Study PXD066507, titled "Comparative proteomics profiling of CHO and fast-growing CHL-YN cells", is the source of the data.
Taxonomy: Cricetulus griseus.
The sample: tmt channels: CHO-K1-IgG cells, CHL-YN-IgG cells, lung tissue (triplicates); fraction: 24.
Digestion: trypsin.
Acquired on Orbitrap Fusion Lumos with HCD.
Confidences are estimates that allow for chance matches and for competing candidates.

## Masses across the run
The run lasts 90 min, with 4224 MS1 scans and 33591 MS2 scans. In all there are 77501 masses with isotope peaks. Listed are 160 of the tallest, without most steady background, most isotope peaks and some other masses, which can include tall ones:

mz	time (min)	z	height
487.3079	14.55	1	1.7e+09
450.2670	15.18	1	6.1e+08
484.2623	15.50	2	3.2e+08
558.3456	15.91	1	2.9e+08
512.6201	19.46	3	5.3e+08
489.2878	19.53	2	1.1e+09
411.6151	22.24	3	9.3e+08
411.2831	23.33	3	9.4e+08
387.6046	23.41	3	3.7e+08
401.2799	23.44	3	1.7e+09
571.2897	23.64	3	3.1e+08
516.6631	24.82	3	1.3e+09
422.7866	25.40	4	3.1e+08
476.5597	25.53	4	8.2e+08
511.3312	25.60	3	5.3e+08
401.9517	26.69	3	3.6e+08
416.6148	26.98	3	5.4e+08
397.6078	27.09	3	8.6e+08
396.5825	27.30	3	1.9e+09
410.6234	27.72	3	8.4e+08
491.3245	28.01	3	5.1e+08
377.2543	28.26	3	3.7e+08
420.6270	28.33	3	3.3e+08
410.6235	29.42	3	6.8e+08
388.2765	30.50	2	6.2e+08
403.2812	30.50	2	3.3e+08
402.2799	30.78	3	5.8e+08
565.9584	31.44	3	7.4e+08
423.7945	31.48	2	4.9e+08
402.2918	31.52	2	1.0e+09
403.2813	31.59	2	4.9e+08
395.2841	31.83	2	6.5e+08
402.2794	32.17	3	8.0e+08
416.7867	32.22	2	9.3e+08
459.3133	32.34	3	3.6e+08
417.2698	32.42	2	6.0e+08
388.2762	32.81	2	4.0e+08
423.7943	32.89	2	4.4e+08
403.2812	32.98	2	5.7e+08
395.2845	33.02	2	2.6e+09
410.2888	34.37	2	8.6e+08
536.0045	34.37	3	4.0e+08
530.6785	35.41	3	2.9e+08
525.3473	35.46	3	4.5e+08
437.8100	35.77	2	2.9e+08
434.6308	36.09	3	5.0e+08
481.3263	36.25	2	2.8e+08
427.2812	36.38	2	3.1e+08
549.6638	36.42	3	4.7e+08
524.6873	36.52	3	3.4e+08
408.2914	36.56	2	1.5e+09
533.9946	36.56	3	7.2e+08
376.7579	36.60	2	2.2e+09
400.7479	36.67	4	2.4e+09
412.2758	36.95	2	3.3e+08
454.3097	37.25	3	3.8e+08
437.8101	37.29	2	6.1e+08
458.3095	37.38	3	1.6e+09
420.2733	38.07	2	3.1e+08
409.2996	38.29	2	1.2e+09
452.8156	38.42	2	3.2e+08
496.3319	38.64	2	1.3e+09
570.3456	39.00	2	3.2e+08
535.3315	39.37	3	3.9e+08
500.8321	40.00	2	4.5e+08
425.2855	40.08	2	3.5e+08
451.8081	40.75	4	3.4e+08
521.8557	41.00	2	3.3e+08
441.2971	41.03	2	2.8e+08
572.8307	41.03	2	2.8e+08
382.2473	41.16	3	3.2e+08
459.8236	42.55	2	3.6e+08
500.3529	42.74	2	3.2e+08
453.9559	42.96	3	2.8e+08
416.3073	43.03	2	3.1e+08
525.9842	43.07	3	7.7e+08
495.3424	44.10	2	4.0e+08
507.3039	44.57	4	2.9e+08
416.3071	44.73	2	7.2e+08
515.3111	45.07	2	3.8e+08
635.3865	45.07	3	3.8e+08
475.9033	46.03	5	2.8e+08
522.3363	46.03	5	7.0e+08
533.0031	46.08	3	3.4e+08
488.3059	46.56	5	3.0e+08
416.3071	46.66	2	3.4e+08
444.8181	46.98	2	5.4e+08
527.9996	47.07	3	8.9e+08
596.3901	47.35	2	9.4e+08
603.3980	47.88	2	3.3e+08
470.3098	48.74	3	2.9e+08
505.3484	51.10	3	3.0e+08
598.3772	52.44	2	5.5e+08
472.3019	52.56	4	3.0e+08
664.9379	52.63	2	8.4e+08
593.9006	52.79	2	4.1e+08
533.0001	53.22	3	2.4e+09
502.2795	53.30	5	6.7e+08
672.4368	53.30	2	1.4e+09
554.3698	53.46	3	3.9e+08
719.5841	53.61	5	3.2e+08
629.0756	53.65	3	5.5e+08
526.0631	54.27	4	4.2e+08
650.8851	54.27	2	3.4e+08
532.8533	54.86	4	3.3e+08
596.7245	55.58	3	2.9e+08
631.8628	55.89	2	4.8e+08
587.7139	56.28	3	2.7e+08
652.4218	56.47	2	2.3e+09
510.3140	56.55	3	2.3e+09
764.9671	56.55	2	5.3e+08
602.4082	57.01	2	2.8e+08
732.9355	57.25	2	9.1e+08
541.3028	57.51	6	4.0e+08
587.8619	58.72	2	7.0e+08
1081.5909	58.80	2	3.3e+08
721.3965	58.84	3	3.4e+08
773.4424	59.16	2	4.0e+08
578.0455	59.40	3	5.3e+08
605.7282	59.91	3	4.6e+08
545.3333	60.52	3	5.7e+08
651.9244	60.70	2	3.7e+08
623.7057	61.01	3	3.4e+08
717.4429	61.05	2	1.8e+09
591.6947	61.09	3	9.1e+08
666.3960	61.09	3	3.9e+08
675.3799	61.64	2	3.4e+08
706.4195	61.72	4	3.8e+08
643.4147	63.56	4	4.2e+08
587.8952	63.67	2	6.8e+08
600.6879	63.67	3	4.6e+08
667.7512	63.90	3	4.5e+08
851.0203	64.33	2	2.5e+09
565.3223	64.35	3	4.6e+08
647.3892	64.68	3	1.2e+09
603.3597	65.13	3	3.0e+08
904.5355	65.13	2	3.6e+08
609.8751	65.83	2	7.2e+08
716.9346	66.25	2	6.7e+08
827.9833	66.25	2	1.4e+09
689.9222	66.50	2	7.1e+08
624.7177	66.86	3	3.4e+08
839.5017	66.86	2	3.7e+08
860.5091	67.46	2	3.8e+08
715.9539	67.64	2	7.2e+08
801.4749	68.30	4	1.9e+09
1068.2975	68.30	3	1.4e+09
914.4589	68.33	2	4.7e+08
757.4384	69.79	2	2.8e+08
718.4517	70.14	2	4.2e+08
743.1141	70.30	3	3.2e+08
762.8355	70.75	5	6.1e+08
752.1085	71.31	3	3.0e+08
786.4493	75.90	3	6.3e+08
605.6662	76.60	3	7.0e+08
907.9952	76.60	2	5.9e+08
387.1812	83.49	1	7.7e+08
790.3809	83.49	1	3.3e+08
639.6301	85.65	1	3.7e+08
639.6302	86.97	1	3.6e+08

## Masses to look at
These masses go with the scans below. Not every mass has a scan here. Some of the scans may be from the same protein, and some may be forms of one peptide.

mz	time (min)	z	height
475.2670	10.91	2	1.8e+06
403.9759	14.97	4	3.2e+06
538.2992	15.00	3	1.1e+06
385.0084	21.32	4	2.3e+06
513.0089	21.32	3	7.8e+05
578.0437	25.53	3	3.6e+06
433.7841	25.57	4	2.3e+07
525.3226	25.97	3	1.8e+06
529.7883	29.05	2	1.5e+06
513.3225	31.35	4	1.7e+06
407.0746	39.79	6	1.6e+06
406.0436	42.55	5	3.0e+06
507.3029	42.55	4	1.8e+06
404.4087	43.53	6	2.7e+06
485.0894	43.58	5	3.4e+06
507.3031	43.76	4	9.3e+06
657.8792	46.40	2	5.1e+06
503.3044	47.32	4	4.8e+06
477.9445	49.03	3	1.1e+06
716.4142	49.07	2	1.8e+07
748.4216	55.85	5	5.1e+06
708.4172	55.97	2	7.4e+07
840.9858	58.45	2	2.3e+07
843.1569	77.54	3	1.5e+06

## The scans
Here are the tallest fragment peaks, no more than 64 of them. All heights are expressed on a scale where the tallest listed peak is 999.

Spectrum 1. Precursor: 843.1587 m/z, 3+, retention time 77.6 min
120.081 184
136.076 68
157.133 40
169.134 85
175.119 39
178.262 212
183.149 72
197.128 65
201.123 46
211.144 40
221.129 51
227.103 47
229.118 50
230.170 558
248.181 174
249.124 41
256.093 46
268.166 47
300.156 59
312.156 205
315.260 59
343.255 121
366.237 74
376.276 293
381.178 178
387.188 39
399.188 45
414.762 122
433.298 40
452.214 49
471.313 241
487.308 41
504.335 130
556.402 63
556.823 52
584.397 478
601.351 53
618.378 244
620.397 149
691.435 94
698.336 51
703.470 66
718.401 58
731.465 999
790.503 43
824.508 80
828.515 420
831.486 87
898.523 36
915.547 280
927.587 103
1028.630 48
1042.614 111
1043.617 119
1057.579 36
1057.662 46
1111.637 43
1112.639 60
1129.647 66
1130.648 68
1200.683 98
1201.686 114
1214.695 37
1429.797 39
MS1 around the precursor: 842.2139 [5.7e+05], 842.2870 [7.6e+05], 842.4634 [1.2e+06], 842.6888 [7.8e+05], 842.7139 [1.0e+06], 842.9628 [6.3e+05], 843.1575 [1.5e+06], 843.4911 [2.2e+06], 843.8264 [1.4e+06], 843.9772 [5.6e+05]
Likeliest peptide: (tmt)-IQIFPVDSAIDAISPLNQK(tmt)
Est. probability: 99%
What each peak is:
376.276,y(1)
504.335,y(2)
618.378,y(3)
366.237,y(4)²⁺
414.762,y(5)²⁺
915.547,y(6)
1028.630,y(7)
1214.695,y(9)
343.255,b(1)
471.313,b(2)
584.397,b(3)
731.465,b(4)
828.515,b(5)
927.587,b(6)
1042.614,b(7)
1129.647,b(8)
1200.683,b(9)
487.308,y(2)-NH3
601.351,y(3)-NH3
898.523,y(6)-NH3
1111.637,b(8)-H2O
315.260,a(1)
556.402,a(3)
703.470,a(4)
169.134,internal PV-CO
183.149,internal PL-CO
197.128,internal PV
201.123,internal IS
211.144,internal PL
229.118,internal ID
300.156,internal AID
312.156,internal PVD
387.188,internal DSAI
399.188,internal PVDS
120.081,immonium F
230.170,cleaved tag
1043.617,b(7)+i
1130.648,b(8)+i
1201.686,b(9)+i

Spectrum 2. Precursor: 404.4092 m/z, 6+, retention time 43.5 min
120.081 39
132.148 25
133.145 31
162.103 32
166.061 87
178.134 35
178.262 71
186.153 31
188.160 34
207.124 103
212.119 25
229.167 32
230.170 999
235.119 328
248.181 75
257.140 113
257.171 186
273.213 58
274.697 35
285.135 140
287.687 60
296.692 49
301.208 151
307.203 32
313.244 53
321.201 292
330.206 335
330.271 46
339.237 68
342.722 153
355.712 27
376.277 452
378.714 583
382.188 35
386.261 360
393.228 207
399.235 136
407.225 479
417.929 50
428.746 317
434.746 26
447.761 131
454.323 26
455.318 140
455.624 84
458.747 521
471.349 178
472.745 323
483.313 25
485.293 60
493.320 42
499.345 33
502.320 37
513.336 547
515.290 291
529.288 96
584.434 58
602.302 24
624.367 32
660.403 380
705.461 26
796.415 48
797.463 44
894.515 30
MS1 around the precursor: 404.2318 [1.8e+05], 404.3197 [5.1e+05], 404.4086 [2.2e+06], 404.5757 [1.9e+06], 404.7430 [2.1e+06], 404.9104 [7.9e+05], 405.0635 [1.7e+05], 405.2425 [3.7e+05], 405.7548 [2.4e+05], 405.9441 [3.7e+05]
Likeliest peptide: (tmt)-APSRN(deam)GMILK(tmt)PHFHK(tmt)
Est. probability: 99%
What each peak is:
376.277,y(1)
513.336,y(2)
257.171,y(2)²⁺
660.403,y(3)
797.463,y(4)
399.235,y(4)²⁺
894.515,y(5)
447.761,y(5)²⁺
417.929,y(6)³⁺
455.624,y(7)³⁺
493.320,y(8)³⁺
301.208,b(1)
485.293,b(3)
321.201,b(4)²⁺
378.714,b(5)²⁺
407.225,b(6)²⁺
472.745,b(7)²⁺
529.288,b(8)²⁺
624.367,b(4)-NH3
796.415,b(6)-NH3
273.213,a(1)
207.124,internal PH-CO
235.119,internal PH
257.140,internal HF-CO
285.135,internal HF
382.188,internal PHF
455.318,internal K(tmt)P
471.349,internal LK(tmt)
584.434,internal ILK(tmt)
705.461,internal LK(tmt)PH
120.081,immonium F
230.170,cleaved tag

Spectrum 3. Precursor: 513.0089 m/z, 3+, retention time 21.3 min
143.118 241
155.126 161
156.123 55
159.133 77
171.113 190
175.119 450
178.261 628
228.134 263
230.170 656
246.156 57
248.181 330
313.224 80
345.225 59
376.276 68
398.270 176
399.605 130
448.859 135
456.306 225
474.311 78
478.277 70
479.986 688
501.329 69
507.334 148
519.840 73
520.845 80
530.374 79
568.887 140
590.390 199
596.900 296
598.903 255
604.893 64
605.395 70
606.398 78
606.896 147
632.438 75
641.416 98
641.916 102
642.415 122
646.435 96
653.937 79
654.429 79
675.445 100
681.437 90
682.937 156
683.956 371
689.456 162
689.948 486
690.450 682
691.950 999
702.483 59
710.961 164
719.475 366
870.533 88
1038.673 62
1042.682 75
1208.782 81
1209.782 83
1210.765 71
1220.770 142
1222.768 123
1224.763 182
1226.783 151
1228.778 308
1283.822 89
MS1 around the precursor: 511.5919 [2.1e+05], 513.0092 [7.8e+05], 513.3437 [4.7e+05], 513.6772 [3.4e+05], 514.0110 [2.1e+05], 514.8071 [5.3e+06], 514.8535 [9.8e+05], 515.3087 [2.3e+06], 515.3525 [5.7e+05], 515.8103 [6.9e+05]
Likeliest peptide: VAGIHK(tmt)K(tmt)VAR
Est. probability: 99%
What each peak is:
175.119,y(1)
246.156,y(2)
345.225,y(3)
702.483,y(4)
530.374,y(5)²⁺
598.903,y(6)²⁺
683.956,y(8)²⁺
456.306,y(8)³⁺
719.475,y(9)²⁺
479.986,y(9)³⁺
171.113,b(2)
228.134,b(3)
478.277,b(5)
596.900,b(7)²⁺
646.435,b(8)²⁺
590.390,y(6)-NH3²⁺
675.445,y(8)-NH3²⁺
710.961,y(9)-NH3²⁺
143.118,a(2)
507.334,precursor-NH3³⁺
230.170,cleaved tag

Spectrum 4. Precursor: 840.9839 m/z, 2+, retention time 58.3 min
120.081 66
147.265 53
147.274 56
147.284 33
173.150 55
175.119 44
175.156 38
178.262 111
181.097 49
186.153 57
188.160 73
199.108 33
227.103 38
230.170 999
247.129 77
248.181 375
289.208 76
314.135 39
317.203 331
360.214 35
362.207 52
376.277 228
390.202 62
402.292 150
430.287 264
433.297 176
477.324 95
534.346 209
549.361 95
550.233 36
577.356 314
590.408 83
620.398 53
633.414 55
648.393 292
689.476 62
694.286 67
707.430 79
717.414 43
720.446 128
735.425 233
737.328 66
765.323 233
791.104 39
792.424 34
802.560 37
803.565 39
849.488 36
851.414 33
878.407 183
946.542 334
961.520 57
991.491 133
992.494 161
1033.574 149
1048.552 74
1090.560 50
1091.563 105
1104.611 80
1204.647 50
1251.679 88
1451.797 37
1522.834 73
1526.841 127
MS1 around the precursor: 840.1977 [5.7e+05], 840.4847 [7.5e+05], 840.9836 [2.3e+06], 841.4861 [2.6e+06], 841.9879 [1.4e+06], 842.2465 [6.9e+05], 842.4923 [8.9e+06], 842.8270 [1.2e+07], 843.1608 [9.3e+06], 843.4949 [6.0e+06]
Likeliest peptide: (tmt)-SIFASPESVTGK(tmt)
Est. probability: 99%
What each peak is:
376.277,y(1)
433.297,y(2)
534.346,y(3)
633.414,y(4)
720.446,y(5)
849.488,y(6)
946.542,y(7)
1033.574,y(8)
1104.611,y(9)
1251.679,y(10)
317.203,b(1)
430.287,b(2)
577.356,b(3)
648.393,b(4)
735.425,b(5)
961.520,b(7)
1048.552,b(8)
717.414,b(5)-H2O
289.208,a(1)
402.292,a(2)
549.361,a(3)
620.398,a(4)
707.430,a(5)
199.108,internal PE-CO
227.103,internal PE
314.135,internal SPE
120.081,immonium F
230.170,cleaved tag
Further peaks fit a co-eluting peptide: (tmt)-C(cam)C(cam)SGAIIVLTK(tmt) [z=2] - y(2) 477.324, b(2) 550.233, y(3) 590.408, y(4) 689.476, b(4) 694.286, b(5) 765.323, y(5) 802.560, b(6) 878.407, b(7) 991.491, b(8) 1090.560

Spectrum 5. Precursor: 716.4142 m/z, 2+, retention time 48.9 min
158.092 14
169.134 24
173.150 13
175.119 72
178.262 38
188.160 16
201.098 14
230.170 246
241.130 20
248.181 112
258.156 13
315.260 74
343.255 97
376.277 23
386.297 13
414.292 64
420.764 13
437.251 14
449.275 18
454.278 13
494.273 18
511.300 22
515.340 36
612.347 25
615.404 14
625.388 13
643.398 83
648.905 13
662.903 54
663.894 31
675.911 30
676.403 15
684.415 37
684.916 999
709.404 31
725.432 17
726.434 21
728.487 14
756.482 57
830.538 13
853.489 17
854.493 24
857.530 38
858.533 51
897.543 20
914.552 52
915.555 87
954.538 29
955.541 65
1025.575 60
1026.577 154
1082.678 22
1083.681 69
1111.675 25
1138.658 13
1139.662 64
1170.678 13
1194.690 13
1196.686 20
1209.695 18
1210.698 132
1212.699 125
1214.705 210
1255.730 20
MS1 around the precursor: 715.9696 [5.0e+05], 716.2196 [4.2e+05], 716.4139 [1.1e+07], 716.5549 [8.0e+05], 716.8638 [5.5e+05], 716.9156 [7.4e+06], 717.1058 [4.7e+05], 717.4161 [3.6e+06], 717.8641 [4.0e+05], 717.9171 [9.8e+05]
Likeliest peptide: (tmt)-LATQLTGPVM(ox)R
Est. probability: 99%
What each peak is:
175.119,y(1)
343.255,b(1)
414.292,b(2)
515.340,b(3)
643.398,b(4)
756.482,b(5)
857.530,b(6)
914.552,b(7)
158.092,y(1)-NH3
258.156,y(2)-CH4SO
454.278,y(4)-CH4SO
511.300,y(5)-CH4SO
612.347,y(6)-CH4SO
725.432,y(7)-CH4SO
853.489,y(8)-CH4SO
954.538,y(9)-CH4SO
1025.575,y(10)-CH4SO
625.388,b(4)-H2O
315.260,a(1)
386.297,a(2)
615.404,a(4)
728.487,a(5)
684.415,precursor-CH4SO²⁺
230.170,cleaved tag

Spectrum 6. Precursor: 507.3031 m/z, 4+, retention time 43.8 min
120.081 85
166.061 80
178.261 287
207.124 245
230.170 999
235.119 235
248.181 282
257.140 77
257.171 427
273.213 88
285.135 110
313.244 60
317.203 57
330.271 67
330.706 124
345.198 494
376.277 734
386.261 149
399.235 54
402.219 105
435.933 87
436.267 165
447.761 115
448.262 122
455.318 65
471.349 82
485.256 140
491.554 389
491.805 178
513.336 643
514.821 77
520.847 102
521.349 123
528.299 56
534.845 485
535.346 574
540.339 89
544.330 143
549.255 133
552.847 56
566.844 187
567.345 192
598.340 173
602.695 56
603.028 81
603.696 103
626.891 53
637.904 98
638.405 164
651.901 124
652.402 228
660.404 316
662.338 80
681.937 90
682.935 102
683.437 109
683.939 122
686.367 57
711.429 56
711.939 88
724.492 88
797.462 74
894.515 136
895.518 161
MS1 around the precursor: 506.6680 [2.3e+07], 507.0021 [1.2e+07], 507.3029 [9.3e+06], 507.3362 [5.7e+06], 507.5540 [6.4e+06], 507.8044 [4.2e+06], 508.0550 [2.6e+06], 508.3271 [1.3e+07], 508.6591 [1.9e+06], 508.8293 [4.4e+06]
Relative to scan 2, the neutral mass is about 395.23 Da lighter. Shared peaks include scan 2's y(1), y(2), y(2)²⁺, y(3), y(4), y(4)²⁺, y(5) and y(5)²⁺.
Likeliest peptide: (tmt)-N(deam)GM(ox)ILK(tmt)PHFHK(tmt)
Est. probability: 99%
What each peak is:
376.277,y(1)
513.336,y(2)
257.171,y(2)²⁺
660.404,y(3)
330.706,y(3)²⁺
797.462,y(4)
399.235,y(4)²⁺
894.515,y(5)
447.761,y(5)²⁺
682.935,y(7)²⁺
345.198,b(1)
402.219,b(2)
549.255,b(3)
662.338,b(4)
566.844,b(6)²⁺
485.256,b(3)-CH4SO
598.340,b(4)-CH4SO
711.429,b(5)-CH4SO
317.203,a(1)
120.081,immonium F
230.170,cleaved tag
448.262,y(5)²⁺+i
567.345,b(6)²⁺+i
683.437,y(7)²⁺+i
683.939,y(7)²⁺+2i

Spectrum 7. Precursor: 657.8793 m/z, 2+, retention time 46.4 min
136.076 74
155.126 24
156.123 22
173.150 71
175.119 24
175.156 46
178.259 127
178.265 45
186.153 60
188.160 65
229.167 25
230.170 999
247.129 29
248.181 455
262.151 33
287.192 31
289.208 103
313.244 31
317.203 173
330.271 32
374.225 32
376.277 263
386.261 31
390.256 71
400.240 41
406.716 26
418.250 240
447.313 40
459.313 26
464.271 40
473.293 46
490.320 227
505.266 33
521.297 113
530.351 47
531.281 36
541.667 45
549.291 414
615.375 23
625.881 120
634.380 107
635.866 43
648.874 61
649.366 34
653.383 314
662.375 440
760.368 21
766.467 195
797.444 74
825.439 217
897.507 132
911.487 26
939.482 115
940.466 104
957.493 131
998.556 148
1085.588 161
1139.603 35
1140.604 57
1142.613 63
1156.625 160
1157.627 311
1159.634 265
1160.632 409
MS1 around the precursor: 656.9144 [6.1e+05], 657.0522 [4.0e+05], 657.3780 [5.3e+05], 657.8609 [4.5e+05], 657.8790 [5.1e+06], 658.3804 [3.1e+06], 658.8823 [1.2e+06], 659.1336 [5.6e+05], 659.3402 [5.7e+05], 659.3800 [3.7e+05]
Likeliest peptide: (tmt)-STMLYNK(tmt)
Est. probability: 99%
What each peak is:
376.277,y(1)
490.320,y(2)
653.383,y(3)
766.467,y(4)
897.507,y(5)
998.556,y(6)
317.203,b(1)
418.250,b(2)
549.291,b(3)
662.375,b(4)
825.439,b(5)
939.482,b(6)
473.293,y(2)-NH3
400.240,b(2)-H2O
531.281,b(3)-H2O
289.208,a(1)
390.256,a(2)
521.297,a(3)
634.380,a(4)
797.444,a(5)
911.487,a(6)
648.874,precursor-H2O²⁺
649.366,precursor-NH3²⁺
136.076,immonium Y
230.170,cleaved tag

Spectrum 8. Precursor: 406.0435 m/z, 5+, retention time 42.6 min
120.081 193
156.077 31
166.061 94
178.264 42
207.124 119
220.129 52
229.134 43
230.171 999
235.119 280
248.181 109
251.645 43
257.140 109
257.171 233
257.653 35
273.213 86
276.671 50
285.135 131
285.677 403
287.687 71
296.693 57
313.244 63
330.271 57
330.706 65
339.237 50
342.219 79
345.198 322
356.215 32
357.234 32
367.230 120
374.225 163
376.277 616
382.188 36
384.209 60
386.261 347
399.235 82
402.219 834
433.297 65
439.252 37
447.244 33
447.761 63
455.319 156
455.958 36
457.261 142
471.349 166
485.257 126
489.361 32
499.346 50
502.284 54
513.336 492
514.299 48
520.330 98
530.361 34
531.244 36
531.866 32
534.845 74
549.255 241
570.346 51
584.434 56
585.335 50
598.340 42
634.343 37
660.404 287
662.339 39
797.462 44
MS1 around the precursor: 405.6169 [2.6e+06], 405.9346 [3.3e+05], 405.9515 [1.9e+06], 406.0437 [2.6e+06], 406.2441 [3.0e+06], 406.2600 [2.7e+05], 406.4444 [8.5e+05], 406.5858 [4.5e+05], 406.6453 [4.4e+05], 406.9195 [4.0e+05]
The same neutral mass as scan 6, in a different charge state. Recurring here: that scan's y(1), y(2), y(2)²⁺, y(3), y(3)²⁺, y(4), y(4)²⁺ and y(5)²⁺.
Likeliest peptide: (tmt)-N(deam)GM(ox)ILK(tmt)PHFHK(tmt)
Est. probability: 99%
What each peak is:
376.277,y(1)
513.336,y(2)
257.171,y(2)²⁺
660.404,y(3)
330.706,y(3)²⁺
797.462,y(4)
399.235,y(4)²⁺
447.761,y(5)²⁺
345.198,b(1)
402.219,b(2)
549.255,b(3)
662.339,b(4)
439.252,y(5)-NH3²⁺
384.209,b(2)-H2O
485.257,b(3)-CH4SO
531.244,b(3)-H2O
598.340,b(4)-CH4SO
374.225,a(2)
634.343,a(4)
207.124,internal PH-CO
235.119,internal PH
257.140,internal HF-CO
285.135,internal HF
382.188,internal PHF
455.319,internal K(tmt)P
471.349,internal LK(tmt)
584.434,internal ILK(tmt)
120.081,immonium F
230.171,cleaved tag

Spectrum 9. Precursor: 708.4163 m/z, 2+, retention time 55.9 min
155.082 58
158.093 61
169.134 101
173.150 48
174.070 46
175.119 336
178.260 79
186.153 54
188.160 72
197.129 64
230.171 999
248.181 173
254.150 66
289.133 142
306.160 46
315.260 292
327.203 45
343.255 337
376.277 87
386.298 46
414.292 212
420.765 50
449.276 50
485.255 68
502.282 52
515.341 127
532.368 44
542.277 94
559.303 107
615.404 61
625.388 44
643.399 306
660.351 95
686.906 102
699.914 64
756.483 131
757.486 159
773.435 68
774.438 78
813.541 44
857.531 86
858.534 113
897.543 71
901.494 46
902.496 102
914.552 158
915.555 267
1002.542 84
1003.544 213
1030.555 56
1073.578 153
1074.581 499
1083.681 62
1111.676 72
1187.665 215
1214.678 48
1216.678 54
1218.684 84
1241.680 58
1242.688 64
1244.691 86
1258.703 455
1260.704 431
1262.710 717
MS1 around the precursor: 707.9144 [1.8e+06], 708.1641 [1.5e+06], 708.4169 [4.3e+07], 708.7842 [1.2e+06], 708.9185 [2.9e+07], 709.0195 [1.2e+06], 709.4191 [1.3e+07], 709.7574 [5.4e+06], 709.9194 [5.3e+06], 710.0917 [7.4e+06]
Compared with scan 5, the neutral mass is about 16.00 Da lighter. Recurring here: that scan's b(1), b(2), b(3), b(4), b(5), b(6), b(7) and y(1).
Likeliest peptide: (tmt)-LATQLTGPVMR
Est. probability: 99%
What each peak is:
175.119,y(1)
306.160,y(2)
502.282,y(4)
559.303,y(5)
660.351,y(6)
773.435,y(7)
901.494,y(8)
1002.542,y(9)
1073.578,y(10)
343.255,b(1)
414.292,b(2)
515.341,b(3)
643.399,b(4)
756.483,b(5)
857.531,b(6)
914.552,b(7)
158.093,y(1)-NH3
289.133,y(2)-NH3
485.255,y(4)-NH3
542.277,y(5)-NH3
625.388,b(4)-H2O
315.260,a(1)
386.298,a(2)
615.404,a(4)
254.150,internal GPV
230.171,cleaved tag

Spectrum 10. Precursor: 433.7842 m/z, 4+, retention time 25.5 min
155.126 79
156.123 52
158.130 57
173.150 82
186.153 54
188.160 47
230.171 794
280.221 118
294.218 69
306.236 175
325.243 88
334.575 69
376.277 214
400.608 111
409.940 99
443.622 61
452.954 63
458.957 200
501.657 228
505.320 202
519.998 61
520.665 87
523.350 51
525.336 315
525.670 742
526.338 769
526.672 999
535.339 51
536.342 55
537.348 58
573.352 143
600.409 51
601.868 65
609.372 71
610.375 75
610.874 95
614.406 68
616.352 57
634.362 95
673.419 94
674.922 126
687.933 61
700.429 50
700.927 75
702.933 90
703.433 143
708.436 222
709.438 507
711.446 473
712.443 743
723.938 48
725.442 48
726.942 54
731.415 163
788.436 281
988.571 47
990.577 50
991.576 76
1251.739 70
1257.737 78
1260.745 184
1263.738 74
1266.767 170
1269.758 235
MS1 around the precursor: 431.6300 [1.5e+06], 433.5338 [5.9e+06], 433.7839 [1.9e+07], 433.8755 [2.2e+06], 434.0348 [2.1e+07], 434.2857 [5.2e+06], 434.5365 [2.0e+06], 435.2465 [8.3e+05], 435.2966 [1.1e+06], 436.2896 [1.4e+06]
Likeliest peptide: (tmt)-K(tmt)K(tmt)GPEEK(tmt)
Est. probability: 90%
What each peak is:
376.277,y(1)
505.320,y(2)
634.362,y(3)
731.415,y(4)
788.436,y(5)
573.352,y(6)²⁺
294.218,b(1)²⁺
334.575,b(3)³⁺
614.406,b(5)²⁺
409.940,b(5)³⁺
452.954,b(6)³⁺
616.352,y(3)-H2O
230.171,cleaved tag

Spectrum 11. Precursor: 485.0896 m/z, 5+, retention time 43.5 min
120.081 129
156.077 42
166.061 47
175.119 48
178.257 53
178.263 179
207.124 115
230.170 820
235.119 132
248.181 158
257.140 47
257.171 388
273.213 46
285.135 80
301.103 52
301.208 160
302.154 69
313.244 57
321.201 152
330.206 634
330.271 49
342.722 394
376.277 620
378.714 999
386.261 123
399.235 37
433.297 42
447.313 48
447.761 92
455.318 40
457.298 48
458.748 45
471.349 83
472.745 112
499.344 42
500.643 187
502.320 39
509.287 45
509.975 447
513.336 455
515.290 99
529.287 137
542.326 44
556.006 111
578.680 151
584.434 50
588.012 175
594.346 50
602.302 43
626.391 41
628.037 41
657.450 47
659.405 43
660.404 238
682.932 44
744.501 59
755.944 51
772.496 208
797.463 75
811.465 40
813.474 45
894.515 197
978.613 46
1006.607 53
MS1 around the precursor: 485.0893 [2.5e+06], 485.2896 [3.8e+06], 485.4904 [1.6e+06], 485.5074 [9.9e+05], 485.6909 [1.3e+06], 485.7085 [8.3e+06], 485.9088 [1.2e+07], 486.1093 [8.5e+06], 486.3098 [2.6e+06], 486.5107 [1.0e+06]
The same neutral mass as scan 2, in a different charge state and at about the same time. Shared peaks include scan 2's y(1), y(2), y(2)²⁺, y(3), y(4), y(4)²⁺, y(5) and y(5)²⁺.
Likeliest peptide: (tmt)-APSRN(deam)GMILK(tmt)PHFHK(tmt)
Est. probability: 99%
What each peak is:
376.277,y(1)
513.336,y(2)
257.171,y(2)²⁺
660.404,y(3)
797.463,y(4)
399.235,y(4)²⁺
894.515,y(5)
447.761,y(5)²⁺
626.391,y(6)²⁺
682.932,y(7)²⁺
556.006,y(10)³⁺
594.346,y(11)³⁺
301.208,b(1)
321.201,b(4)²⁺
378.714,b(5)²⁺
472.745,b(7)²⁺
529.287,b(8)²⁺
509.975,b(10)³⁺
542.326,b(11)³⁺
588.012,b(12)³⁺
755.944,b(10)-NH3²⁺
273.213,a(1)
457.298,a(3)
207.124,internal PH-CO
235.119,internal PH
257.140,internal HF-CO
285.135,internal HF
302.154,internal GMI
455.318,internal K(tmt)P
471.349,internal LK(tmt)
584.434,internal ILK(tmt)
120.081,immonium F
230.170,cleaved tag

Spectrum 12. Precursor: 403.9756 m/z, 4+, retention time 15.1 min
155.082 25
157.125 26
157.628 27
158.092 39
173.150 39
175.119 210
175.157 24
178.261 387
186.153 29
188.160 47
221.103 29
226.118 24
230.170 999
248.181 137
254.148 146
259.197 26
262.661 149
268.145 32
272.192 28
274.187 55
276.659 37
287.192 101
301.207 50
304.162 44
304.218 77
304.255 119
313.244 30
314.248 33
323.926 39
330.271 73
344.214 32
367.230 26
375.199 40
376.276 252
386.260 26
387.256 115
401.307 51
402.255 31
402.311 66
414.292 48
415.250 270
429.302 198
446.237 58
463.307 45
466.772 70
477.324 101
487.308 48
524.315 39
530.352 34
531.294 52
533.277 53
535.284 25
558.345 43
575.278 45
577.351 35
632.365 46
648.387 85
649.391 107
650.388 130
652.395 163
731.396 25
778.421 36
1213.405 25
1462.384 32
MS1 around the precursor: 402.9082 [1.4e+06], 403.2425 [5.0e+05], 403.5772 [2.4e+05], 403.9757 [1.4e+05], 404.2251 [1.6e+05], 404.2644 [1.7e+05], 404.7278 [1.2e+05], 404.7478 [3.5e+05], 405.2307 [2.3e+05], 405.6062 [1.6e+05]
Likeliest peptide: (tmt)-GQHEK(tmt)EAAER
Est. probability: 99%
What each peak is:
175.119,y(1)
304.162,y(2)
375.199,y(3)
446.237,y(4)
575.278,y(5)
466.772,y(6)²⁺
531.294,y(7)²⁺
287.192,b(1)
415.250,b(2)
276.659,b(3)²⁺
158.092,y(1)-NH3
535.284,b(3)-NH3
268.145,b(3)-NH3²⁺
259.197,a(1)
387.256,a(2)
524.315,a(3)
558.345,internal K(tmt)EA
230.170,cleaved tag

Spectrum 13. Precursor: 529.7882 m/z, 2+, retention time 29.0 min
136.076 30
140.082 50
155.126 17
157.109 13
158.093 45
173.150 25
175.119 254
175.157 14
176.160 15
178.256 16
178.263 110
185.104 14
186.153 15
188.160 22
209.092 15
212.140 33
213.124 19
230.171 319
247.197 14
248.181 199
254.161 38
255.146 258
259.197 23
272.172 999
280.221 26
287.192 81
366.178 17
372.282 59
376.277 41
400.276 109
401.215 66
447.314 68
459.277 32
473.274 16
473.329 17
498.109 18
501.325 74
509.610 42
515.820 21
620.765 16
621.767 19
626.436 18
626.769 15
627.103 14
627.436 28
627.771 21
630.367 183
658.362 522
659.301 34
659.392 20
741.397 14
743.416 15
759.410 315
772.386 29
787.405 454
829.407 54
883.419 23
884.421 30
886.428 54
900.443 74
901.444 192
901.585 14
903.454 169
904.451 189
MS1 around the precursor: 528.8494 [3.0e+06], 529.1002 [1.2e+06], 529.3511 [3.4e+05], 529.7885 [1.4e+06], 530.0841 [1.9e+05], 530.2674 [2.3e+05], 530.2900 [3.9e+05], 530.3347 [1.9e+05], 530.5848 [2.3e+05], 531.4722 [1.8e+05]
Likeliest peptide: (tmt)-GLEEEPR
Est. probability: 95%
What each peak is:
175.119,y(1)
272.172,y(2)
401.215,y(3)
659.301,y(5)
772.386,y(6)
287.192,b(1)
400.276,b(2)
658.362,b(4)
787.405,b(5)
157.109,y(1)-H2O
158.093,y(1)-NH3
254.161,y(2)-H2O
255.146,y(2)-NH3
259.197,a(1)
372.282,a(2)
501.325,a(3)
630.367,a(4)
759.410,a(5)
230.171,cleaved tag

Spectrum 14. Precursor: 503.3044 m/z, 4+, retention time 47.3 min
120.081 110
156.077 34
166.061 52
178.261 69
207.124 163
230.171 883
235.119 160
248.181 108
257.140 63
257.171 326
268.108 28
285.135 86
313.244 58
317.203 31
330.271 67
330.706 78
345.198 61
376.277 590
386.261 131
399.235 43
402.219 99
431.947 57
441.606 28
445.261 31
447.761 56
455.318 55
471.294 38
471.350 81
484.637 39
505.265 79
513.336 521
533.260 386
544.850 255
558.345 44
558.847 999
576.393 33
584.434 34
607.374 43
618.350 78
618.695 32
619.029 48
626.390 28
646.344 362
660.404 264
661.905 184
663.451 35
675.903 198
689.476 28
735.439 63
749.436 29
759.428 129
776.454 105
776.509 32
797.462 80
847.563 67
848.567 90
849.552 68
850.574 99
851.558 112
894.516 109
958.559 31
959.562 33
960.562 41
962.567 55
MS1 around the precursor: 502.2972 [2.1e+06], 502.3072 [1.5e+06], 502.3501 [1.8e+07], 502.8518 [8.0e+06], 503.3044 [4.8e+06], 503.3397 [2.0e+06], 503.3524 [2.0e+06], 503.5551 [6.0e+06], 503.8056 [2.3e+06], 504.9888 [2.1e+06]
Compared with scan 8, the neutral mass is about 15.99 Da lighter. The peaks in common include scan 8's y(1), y(2), y(2)²⁺, y(3), y(3)²⁺, y(4), y(4)²⁺ and y(5)²⁺. Shifted by that mass: scan 8's b(3) to 533.260, b(4) to 646.344.
Likeliest peptide: (tmt)-N(deam)GMILK(tmt)PHFHK(tmt)
Est. probability: 99%
What each peak is:
376.277,y(1)
513.336,y(2)
257.171,y(2)²⁺
660.404,y(3)
330.706,y(3)²⁺
797.462,y(4)
399.235,y(4)²⁺
894.516,y(5)
447.761,y(5)²⁺
626.390,y(6)²⁺
345.198,b(1)
402.219,b(2)
533.260,b(3)
646.344,b(4)
759.428,b(5)
558.847,b(6)²⁺
607.374,b(7)²⁺
675.903,b(8)²⁺
749.436,b(9)²⁺
317.203,a(1)
505.265,a(3)
618.350,a(4)
207.124,internal PH-CO
235.119,internal PH
257.140,internal HF-CO
285.135,internal HF
455.318,internal K(tmt)P
471.350,internal LK(tmt)
584.434,internal ILK(tmt)
120.081,immonium F
230.171,cleaved tag

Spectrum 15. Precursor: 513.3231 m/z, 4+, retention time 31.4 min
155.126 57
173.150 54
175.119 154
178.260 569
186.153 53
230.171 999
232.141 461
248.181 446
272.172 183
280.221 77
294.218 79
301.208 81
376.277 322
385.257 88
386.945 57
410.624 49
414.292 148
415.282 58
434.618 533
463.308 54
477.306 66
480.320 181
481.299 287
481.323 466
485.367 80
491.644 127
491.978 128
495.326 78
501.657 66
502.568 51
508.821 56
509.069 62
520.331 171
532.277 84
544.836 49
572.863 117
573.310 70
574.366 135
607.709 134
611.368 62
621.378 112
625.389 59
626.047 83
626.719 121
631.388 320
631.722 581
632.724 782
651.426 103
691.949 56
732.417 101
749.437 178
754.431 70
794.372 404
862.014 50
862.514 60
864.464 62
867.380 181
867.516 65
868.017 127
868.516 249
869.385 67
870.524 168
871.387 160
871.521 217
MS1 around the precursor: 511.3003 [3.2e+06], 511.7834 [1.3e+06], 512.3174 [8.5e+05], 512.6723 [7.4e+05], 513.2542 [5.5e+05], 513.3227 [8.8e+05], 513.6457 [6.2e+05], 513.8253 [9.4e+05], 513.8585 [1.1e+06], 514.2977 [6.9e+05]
Likeliest peptide: (tmt)-K(tmt)LEK(tmt)DQTGSK(tmt)
Est. probability: 99%
What each peak is:
376.277,y(1)
463.308,y(2)
520.331,y(3)
621.378,y(4)
749.437,y(5)
864.464,y(6)
611.368,y(7)²⁺
294.218,b(1)²⁺
415.282,b(3)²⁺
651.426,b(5)²⁺
434.618,b(5)³⁺
477.306,b(6)³⁺
508.821,precursor-H2O⁴⁺
509.069,precursor-NH3⁴⁺
230.171,cleaved tag

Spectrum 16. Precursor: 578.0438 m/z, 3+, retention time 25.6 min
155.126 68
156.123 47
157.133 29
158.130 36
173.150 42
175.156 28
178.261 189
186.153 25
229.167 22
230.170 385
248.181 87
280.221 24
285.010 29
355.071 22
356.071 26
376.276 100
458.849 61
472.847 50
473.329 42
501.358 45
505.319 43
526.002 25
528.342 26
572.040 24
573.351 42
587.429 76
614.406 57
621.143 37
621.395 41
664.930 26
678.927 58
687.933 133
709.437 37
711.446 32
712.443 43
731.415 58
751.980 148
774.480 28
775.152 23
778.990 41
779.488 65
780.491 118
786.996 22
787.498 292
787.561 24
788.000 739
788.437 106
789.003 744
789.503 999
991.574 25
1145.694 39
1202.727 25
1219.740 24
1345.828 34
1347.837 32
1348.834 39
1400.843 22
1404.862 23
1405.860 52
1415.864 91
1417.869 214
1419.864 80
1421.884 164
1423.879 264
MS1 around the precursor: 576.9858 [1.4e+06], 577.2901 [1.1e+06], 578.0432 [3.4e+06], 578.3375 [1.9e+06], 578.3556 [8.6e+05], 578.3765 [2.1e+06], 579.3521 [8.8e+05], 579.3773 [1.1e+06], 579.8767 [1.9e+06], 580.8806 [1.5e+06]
The same neutral mass as scan 10, in a different charge state and at about the same time. Shared peaks include that scan's b(5)²⁺, y(1), y(2), y(4), y(5) and y(6)²⁺.
Likeliest peptide: (tmt)-K(tmt)K(tmt)GPEEK(tmt)
Est. probability: 90%
What each peak is:
376.276,y(1)
505.319,y(2)
731.415,y(4)
788.437,y(5)
1145.694,y(6)
573.351,y(6)²⁺
587.429,b(1)
472.847,b(2)²⁺
501.358,b(3)²⁺
614.406,b(5)²⁺
678.927,b(6)²⁺
572.040,precursor-H2O³⁺
230.170,cleaved tag

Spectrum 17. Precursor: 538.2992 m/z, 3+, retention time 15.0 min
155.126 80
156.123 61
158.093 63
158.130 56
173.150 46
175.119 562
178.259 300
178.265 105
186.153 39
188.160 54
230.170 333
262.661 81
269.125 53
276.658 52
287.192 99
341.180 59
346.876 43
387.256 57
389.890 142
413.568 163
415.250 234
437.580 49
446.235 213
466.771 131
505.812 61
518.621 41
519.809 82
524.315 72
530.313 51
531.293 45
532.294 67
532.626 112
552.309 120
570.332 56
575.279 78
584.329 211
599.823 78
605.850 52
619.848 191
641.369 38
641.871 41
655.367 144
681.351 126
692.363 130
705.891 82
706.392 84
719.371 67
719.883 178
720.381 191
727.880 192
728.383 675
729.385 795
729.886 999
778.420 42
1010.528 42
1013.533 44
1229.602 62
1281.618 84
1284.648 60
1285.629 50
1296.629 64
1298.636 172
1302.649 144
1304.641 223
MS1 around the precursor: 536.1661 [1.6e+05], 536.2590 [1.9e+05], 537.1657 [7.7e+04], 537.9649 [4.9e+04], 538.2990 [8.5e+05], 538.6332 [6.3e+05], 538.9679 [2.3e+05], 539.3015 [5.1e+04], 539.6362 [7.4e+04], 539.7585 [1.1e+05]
The same neutral mass as scan 12, in a different charge state and at about the same time. Shared peaks include scan 12's b(1), b(2), b(3)²⁺, y(1), y(4), y(5), y(6)²⁺ and y(7)²⁺.
Likeliest peptide: (tmt)-GQHEK(tmt)EAAER
Est. probability: 99%
What each peak is:
175.119,y(1)
446.235,y(4)
575.279,y(5)
466.771,y(6)²⁺
531.293,y(7)²⁺
599.823,y(8)²⁺
287.192,b(1)
415.250,b(2)
552.309,b(3)
276.658,b(3)²⁺
681.351,b(4)
341.180,b(4)²⁺
519.809,b(5)²⁺
584.329,b(6)²⁺
619.848,b(7)²⁺
655.367,b(8)²⁺
719.883,b(9)²⁺
158.093,y(1)-NH3
387.256,a(2)
524.315,a(3)
532.294,precursor-H2O³⁺
532.626,precursor-NH3³⁺
230.170,cleaved tag
720.381,b(9)²⁺+i

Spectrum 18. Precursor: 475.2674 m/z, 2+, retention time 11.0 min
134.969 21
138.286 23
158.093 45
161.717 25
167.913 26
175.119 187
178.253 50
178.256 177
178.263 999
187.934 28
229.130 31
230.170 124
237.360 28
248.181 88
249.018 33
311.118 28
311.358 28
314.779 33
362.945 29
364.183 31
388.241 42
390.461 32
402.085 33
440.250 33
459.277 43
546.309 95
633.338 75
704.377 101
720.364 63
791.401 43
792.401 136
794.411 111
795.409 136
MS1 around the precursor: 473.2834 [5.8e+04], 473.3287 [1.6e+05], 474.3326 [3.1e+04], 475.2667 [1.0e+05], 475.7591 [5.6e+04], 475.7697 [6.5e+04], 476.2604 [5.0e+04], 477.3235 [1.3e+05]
Likeliest peptide: (tmt)-SAASSAAR
Est. probability: 99%
What each peak is:
175.119,y(1)
388.241,b(2)
459.277,b(3)
546.309,b(4)
633.338,b(5)
704.377,b(6)
158.093,y(1)-NH3
229.130,y(2)-NH3
230.170,cleaved tag

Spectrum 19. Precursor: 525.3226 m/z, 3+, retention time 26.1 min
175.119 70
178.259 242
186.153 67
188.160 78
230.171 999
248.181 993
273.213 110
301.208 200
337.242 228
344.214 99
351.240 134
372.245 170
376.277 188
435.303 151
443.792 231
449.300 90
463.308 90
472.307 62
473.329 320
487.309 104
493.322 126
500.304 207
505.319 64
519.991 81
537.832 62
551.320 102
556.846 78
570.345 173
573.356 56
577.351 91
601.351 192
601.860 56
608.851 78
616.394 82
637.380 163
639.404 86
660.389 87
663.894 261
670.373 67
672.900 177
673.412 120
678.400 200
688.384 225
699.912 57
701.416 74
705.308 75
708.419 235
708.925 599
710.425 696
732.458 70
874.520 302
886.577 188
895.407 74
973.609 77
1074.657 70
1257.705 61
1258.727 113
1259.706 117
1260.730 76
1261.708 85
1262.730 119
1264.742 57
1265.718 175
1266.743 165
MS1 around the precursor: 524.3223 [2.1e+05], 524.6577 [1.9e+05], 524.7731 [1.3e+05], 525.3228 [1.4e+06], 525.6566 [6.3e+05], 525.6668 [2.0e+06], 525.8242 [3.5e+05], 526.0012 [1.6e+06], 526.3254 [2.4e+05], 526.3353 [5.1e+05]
Likeliest peptide: (tmt)-AADITTPK(tmt)AAR with an M+1 precursor
Est. probability: 25%
Alternatives: another sequence or form 75%
What each peak is:
175.119,y(1)
973.609,y(7)
487.309,y(7)²⁺
601.351,y(9)²⁺
301.208,b(1)
372.245,b(2)
701.416,b(5)
699.912,b(10)²⁺
273.213,a(1)
673.412,a(5)
230.171,cleaved tag

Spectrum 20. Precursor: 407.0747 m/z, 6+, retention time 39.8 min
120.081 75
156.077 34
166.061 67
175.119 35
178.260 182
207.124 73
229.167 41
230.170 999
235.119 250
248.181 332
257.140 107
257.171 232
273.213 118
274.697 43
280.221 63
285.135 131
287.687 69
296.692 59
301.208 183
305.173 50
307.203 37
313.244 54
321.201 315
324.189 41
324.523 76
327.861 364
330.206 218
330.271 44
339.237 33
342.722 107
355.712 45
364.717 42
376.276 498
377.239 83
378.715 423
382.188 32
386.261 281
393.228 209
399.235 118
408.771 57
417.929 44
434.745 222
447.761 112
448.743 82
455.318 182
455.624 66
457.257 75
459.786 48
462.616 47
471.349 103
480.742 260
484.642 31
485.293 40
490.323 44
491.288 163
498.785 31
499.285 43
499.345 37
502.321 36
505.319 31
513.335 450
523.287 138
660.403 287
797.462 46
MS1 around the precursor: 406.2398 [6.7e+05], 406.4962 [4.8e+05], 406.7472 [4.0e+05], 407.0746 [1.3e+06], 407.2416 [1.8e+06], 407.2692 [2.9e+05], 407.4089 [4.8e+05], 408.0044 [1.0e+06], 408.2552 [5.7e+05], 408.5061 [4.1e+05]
Against scan 11, the neutral mass is about 15.99 Da heavier. Shared peaks include that scan's b(5)²⁺, y(1), y(2), y(2)²⁺, y(3), y(4), y(4)²⁺ and y(5)²⁺. Shifted by that mass, divided by the ion's charge: scan 11's b(7)²⁺ to 480.742.
Likeliest peptide: (tmt)-APSRN(deam)GM(ox)ILK(tmt)PHFHK(tmt)
Est. probability: 99%
What each peak is:
376.276,y(1)
513.335,y(2)
257.171,y(2)²⁺
660.403,y(3)
797.462,y(4)
399.235,y(4)²⁺
447.761,y(5)²⁺
417.929,y(6)³⁺
455.624,y(7)³⁺
301.208,b(1)
485.293,b(3)
321.201,b(4)²⁺
378.715,b(5)²⁺
480.742,b(7)²⁺
273.213,a(1)
382.188,internal PHF
120.081,immonium F
230.170,cleaved tag

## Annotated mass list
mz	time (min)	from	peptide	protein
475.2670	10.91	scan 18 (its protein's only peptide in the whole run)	(tmt)-SAASSAAR	Scamp2 (rests on one peptide)
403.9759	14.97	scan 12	(tmt)-GQHEK(tmt)EAAER	Psip1
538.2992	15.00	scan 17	(tmt)-GQHEK(tmt)EAAER	Psip1
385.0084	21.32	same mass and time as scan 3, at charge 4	VAGIHK(tmt)K(tmt)VAR	RPL13
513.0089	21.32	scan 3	VAGIHK(tmt)K(tmt)VAR	RPL13
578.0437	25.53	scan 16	(tmt)-K(tmt)K(tmt)GPEEK(tmt)	Psip1
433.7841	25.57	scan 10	(tmt)-K(tmt)K(tmt)GPEEK(tmt)	Psip1
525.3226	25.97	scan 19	(tmt)-AADITTPK(tmt)AAR with an M+1 precursor (only a guess)	Psip1, if the peptide is right
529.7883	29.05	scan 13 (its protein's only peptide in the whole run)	(tmt)-GLEEEPR	Pleckstrin homology domain containing, family A member 5 (A0A8C2QIN5) (rests on one peptide)
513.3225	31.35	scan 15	(tmt)-K(tmt)LEK(tmt)DQTGSK(tmt)	Psip1
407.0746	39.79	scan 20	(tmt)-APSRN(deam)GM(ox)ILK(tmt)PHFHK(tmt)	RPL13
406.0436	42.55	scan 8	(tmt)-N(deam)GM(ox)ILK(tmt)PHFHK(tmt)	RPL13
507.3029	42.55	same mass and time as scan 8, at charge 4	(tmt)-N(deam)GM(ox)ILK(tmt)PHFHK(tmt)	RPL13
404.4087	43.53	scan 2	(tmt)-APSRN(deam)GMILK(tmt)PHFHK(tmt)	RPL13
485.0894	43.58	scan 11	(tmt)-APSRN(deam)GMILK(tmt)PHFHK(tmt)	RPL13
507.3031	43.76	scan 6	(tmt)-N(deam)GM(ox)ILK(tmt)PHFHK(tmt)	RPL13
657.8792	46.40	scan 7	(tmt)-STMLYNK(tmt)	Psip1
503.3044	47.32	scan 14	(tmt)-N(deam)GMILK(tmt)PHFHK(tmt)	RPL13
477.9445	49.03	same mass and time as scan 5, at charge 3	(tmt)-LATQLTGPVM(ox)R	RPL13
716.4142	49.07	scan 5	(tmt)-LATQLTGPVM(ox)R	RPL13
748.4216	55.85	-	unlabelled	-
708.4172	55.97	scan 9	(tmt)-LATQLTGPVMR	RPL13
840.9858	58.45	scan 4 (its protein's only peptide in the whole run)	(tmt)-SIFASPESVTGK(tmt)	Smndc1 (rests on one peptide)
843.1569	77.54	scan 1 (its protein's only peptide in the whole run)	(tmt)-IQIFPVDSAIDAISPLNQK(tmt)	Ppp1r21 (rests on one peptide)

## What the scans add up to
- Scans 2, 3, 5, 6, 8, 9, 11, 14 and 20: 4 peptides of Large ribosomal subunit protein eL13 (RPL13, Q9Z313). These scans cover residues 2-16, 83-92 and 146-156 of its 211 residues.
- Scans 7, 10, 12, 15, 16 and 17: 4 peptides of PC4 and SFRS1-interacting protein (Psip1, A0A061IJB5). These scans cover residues 218-224, 304-313, 415-421 and 466-475 of its 529 residues. Scan 19 may belong here too.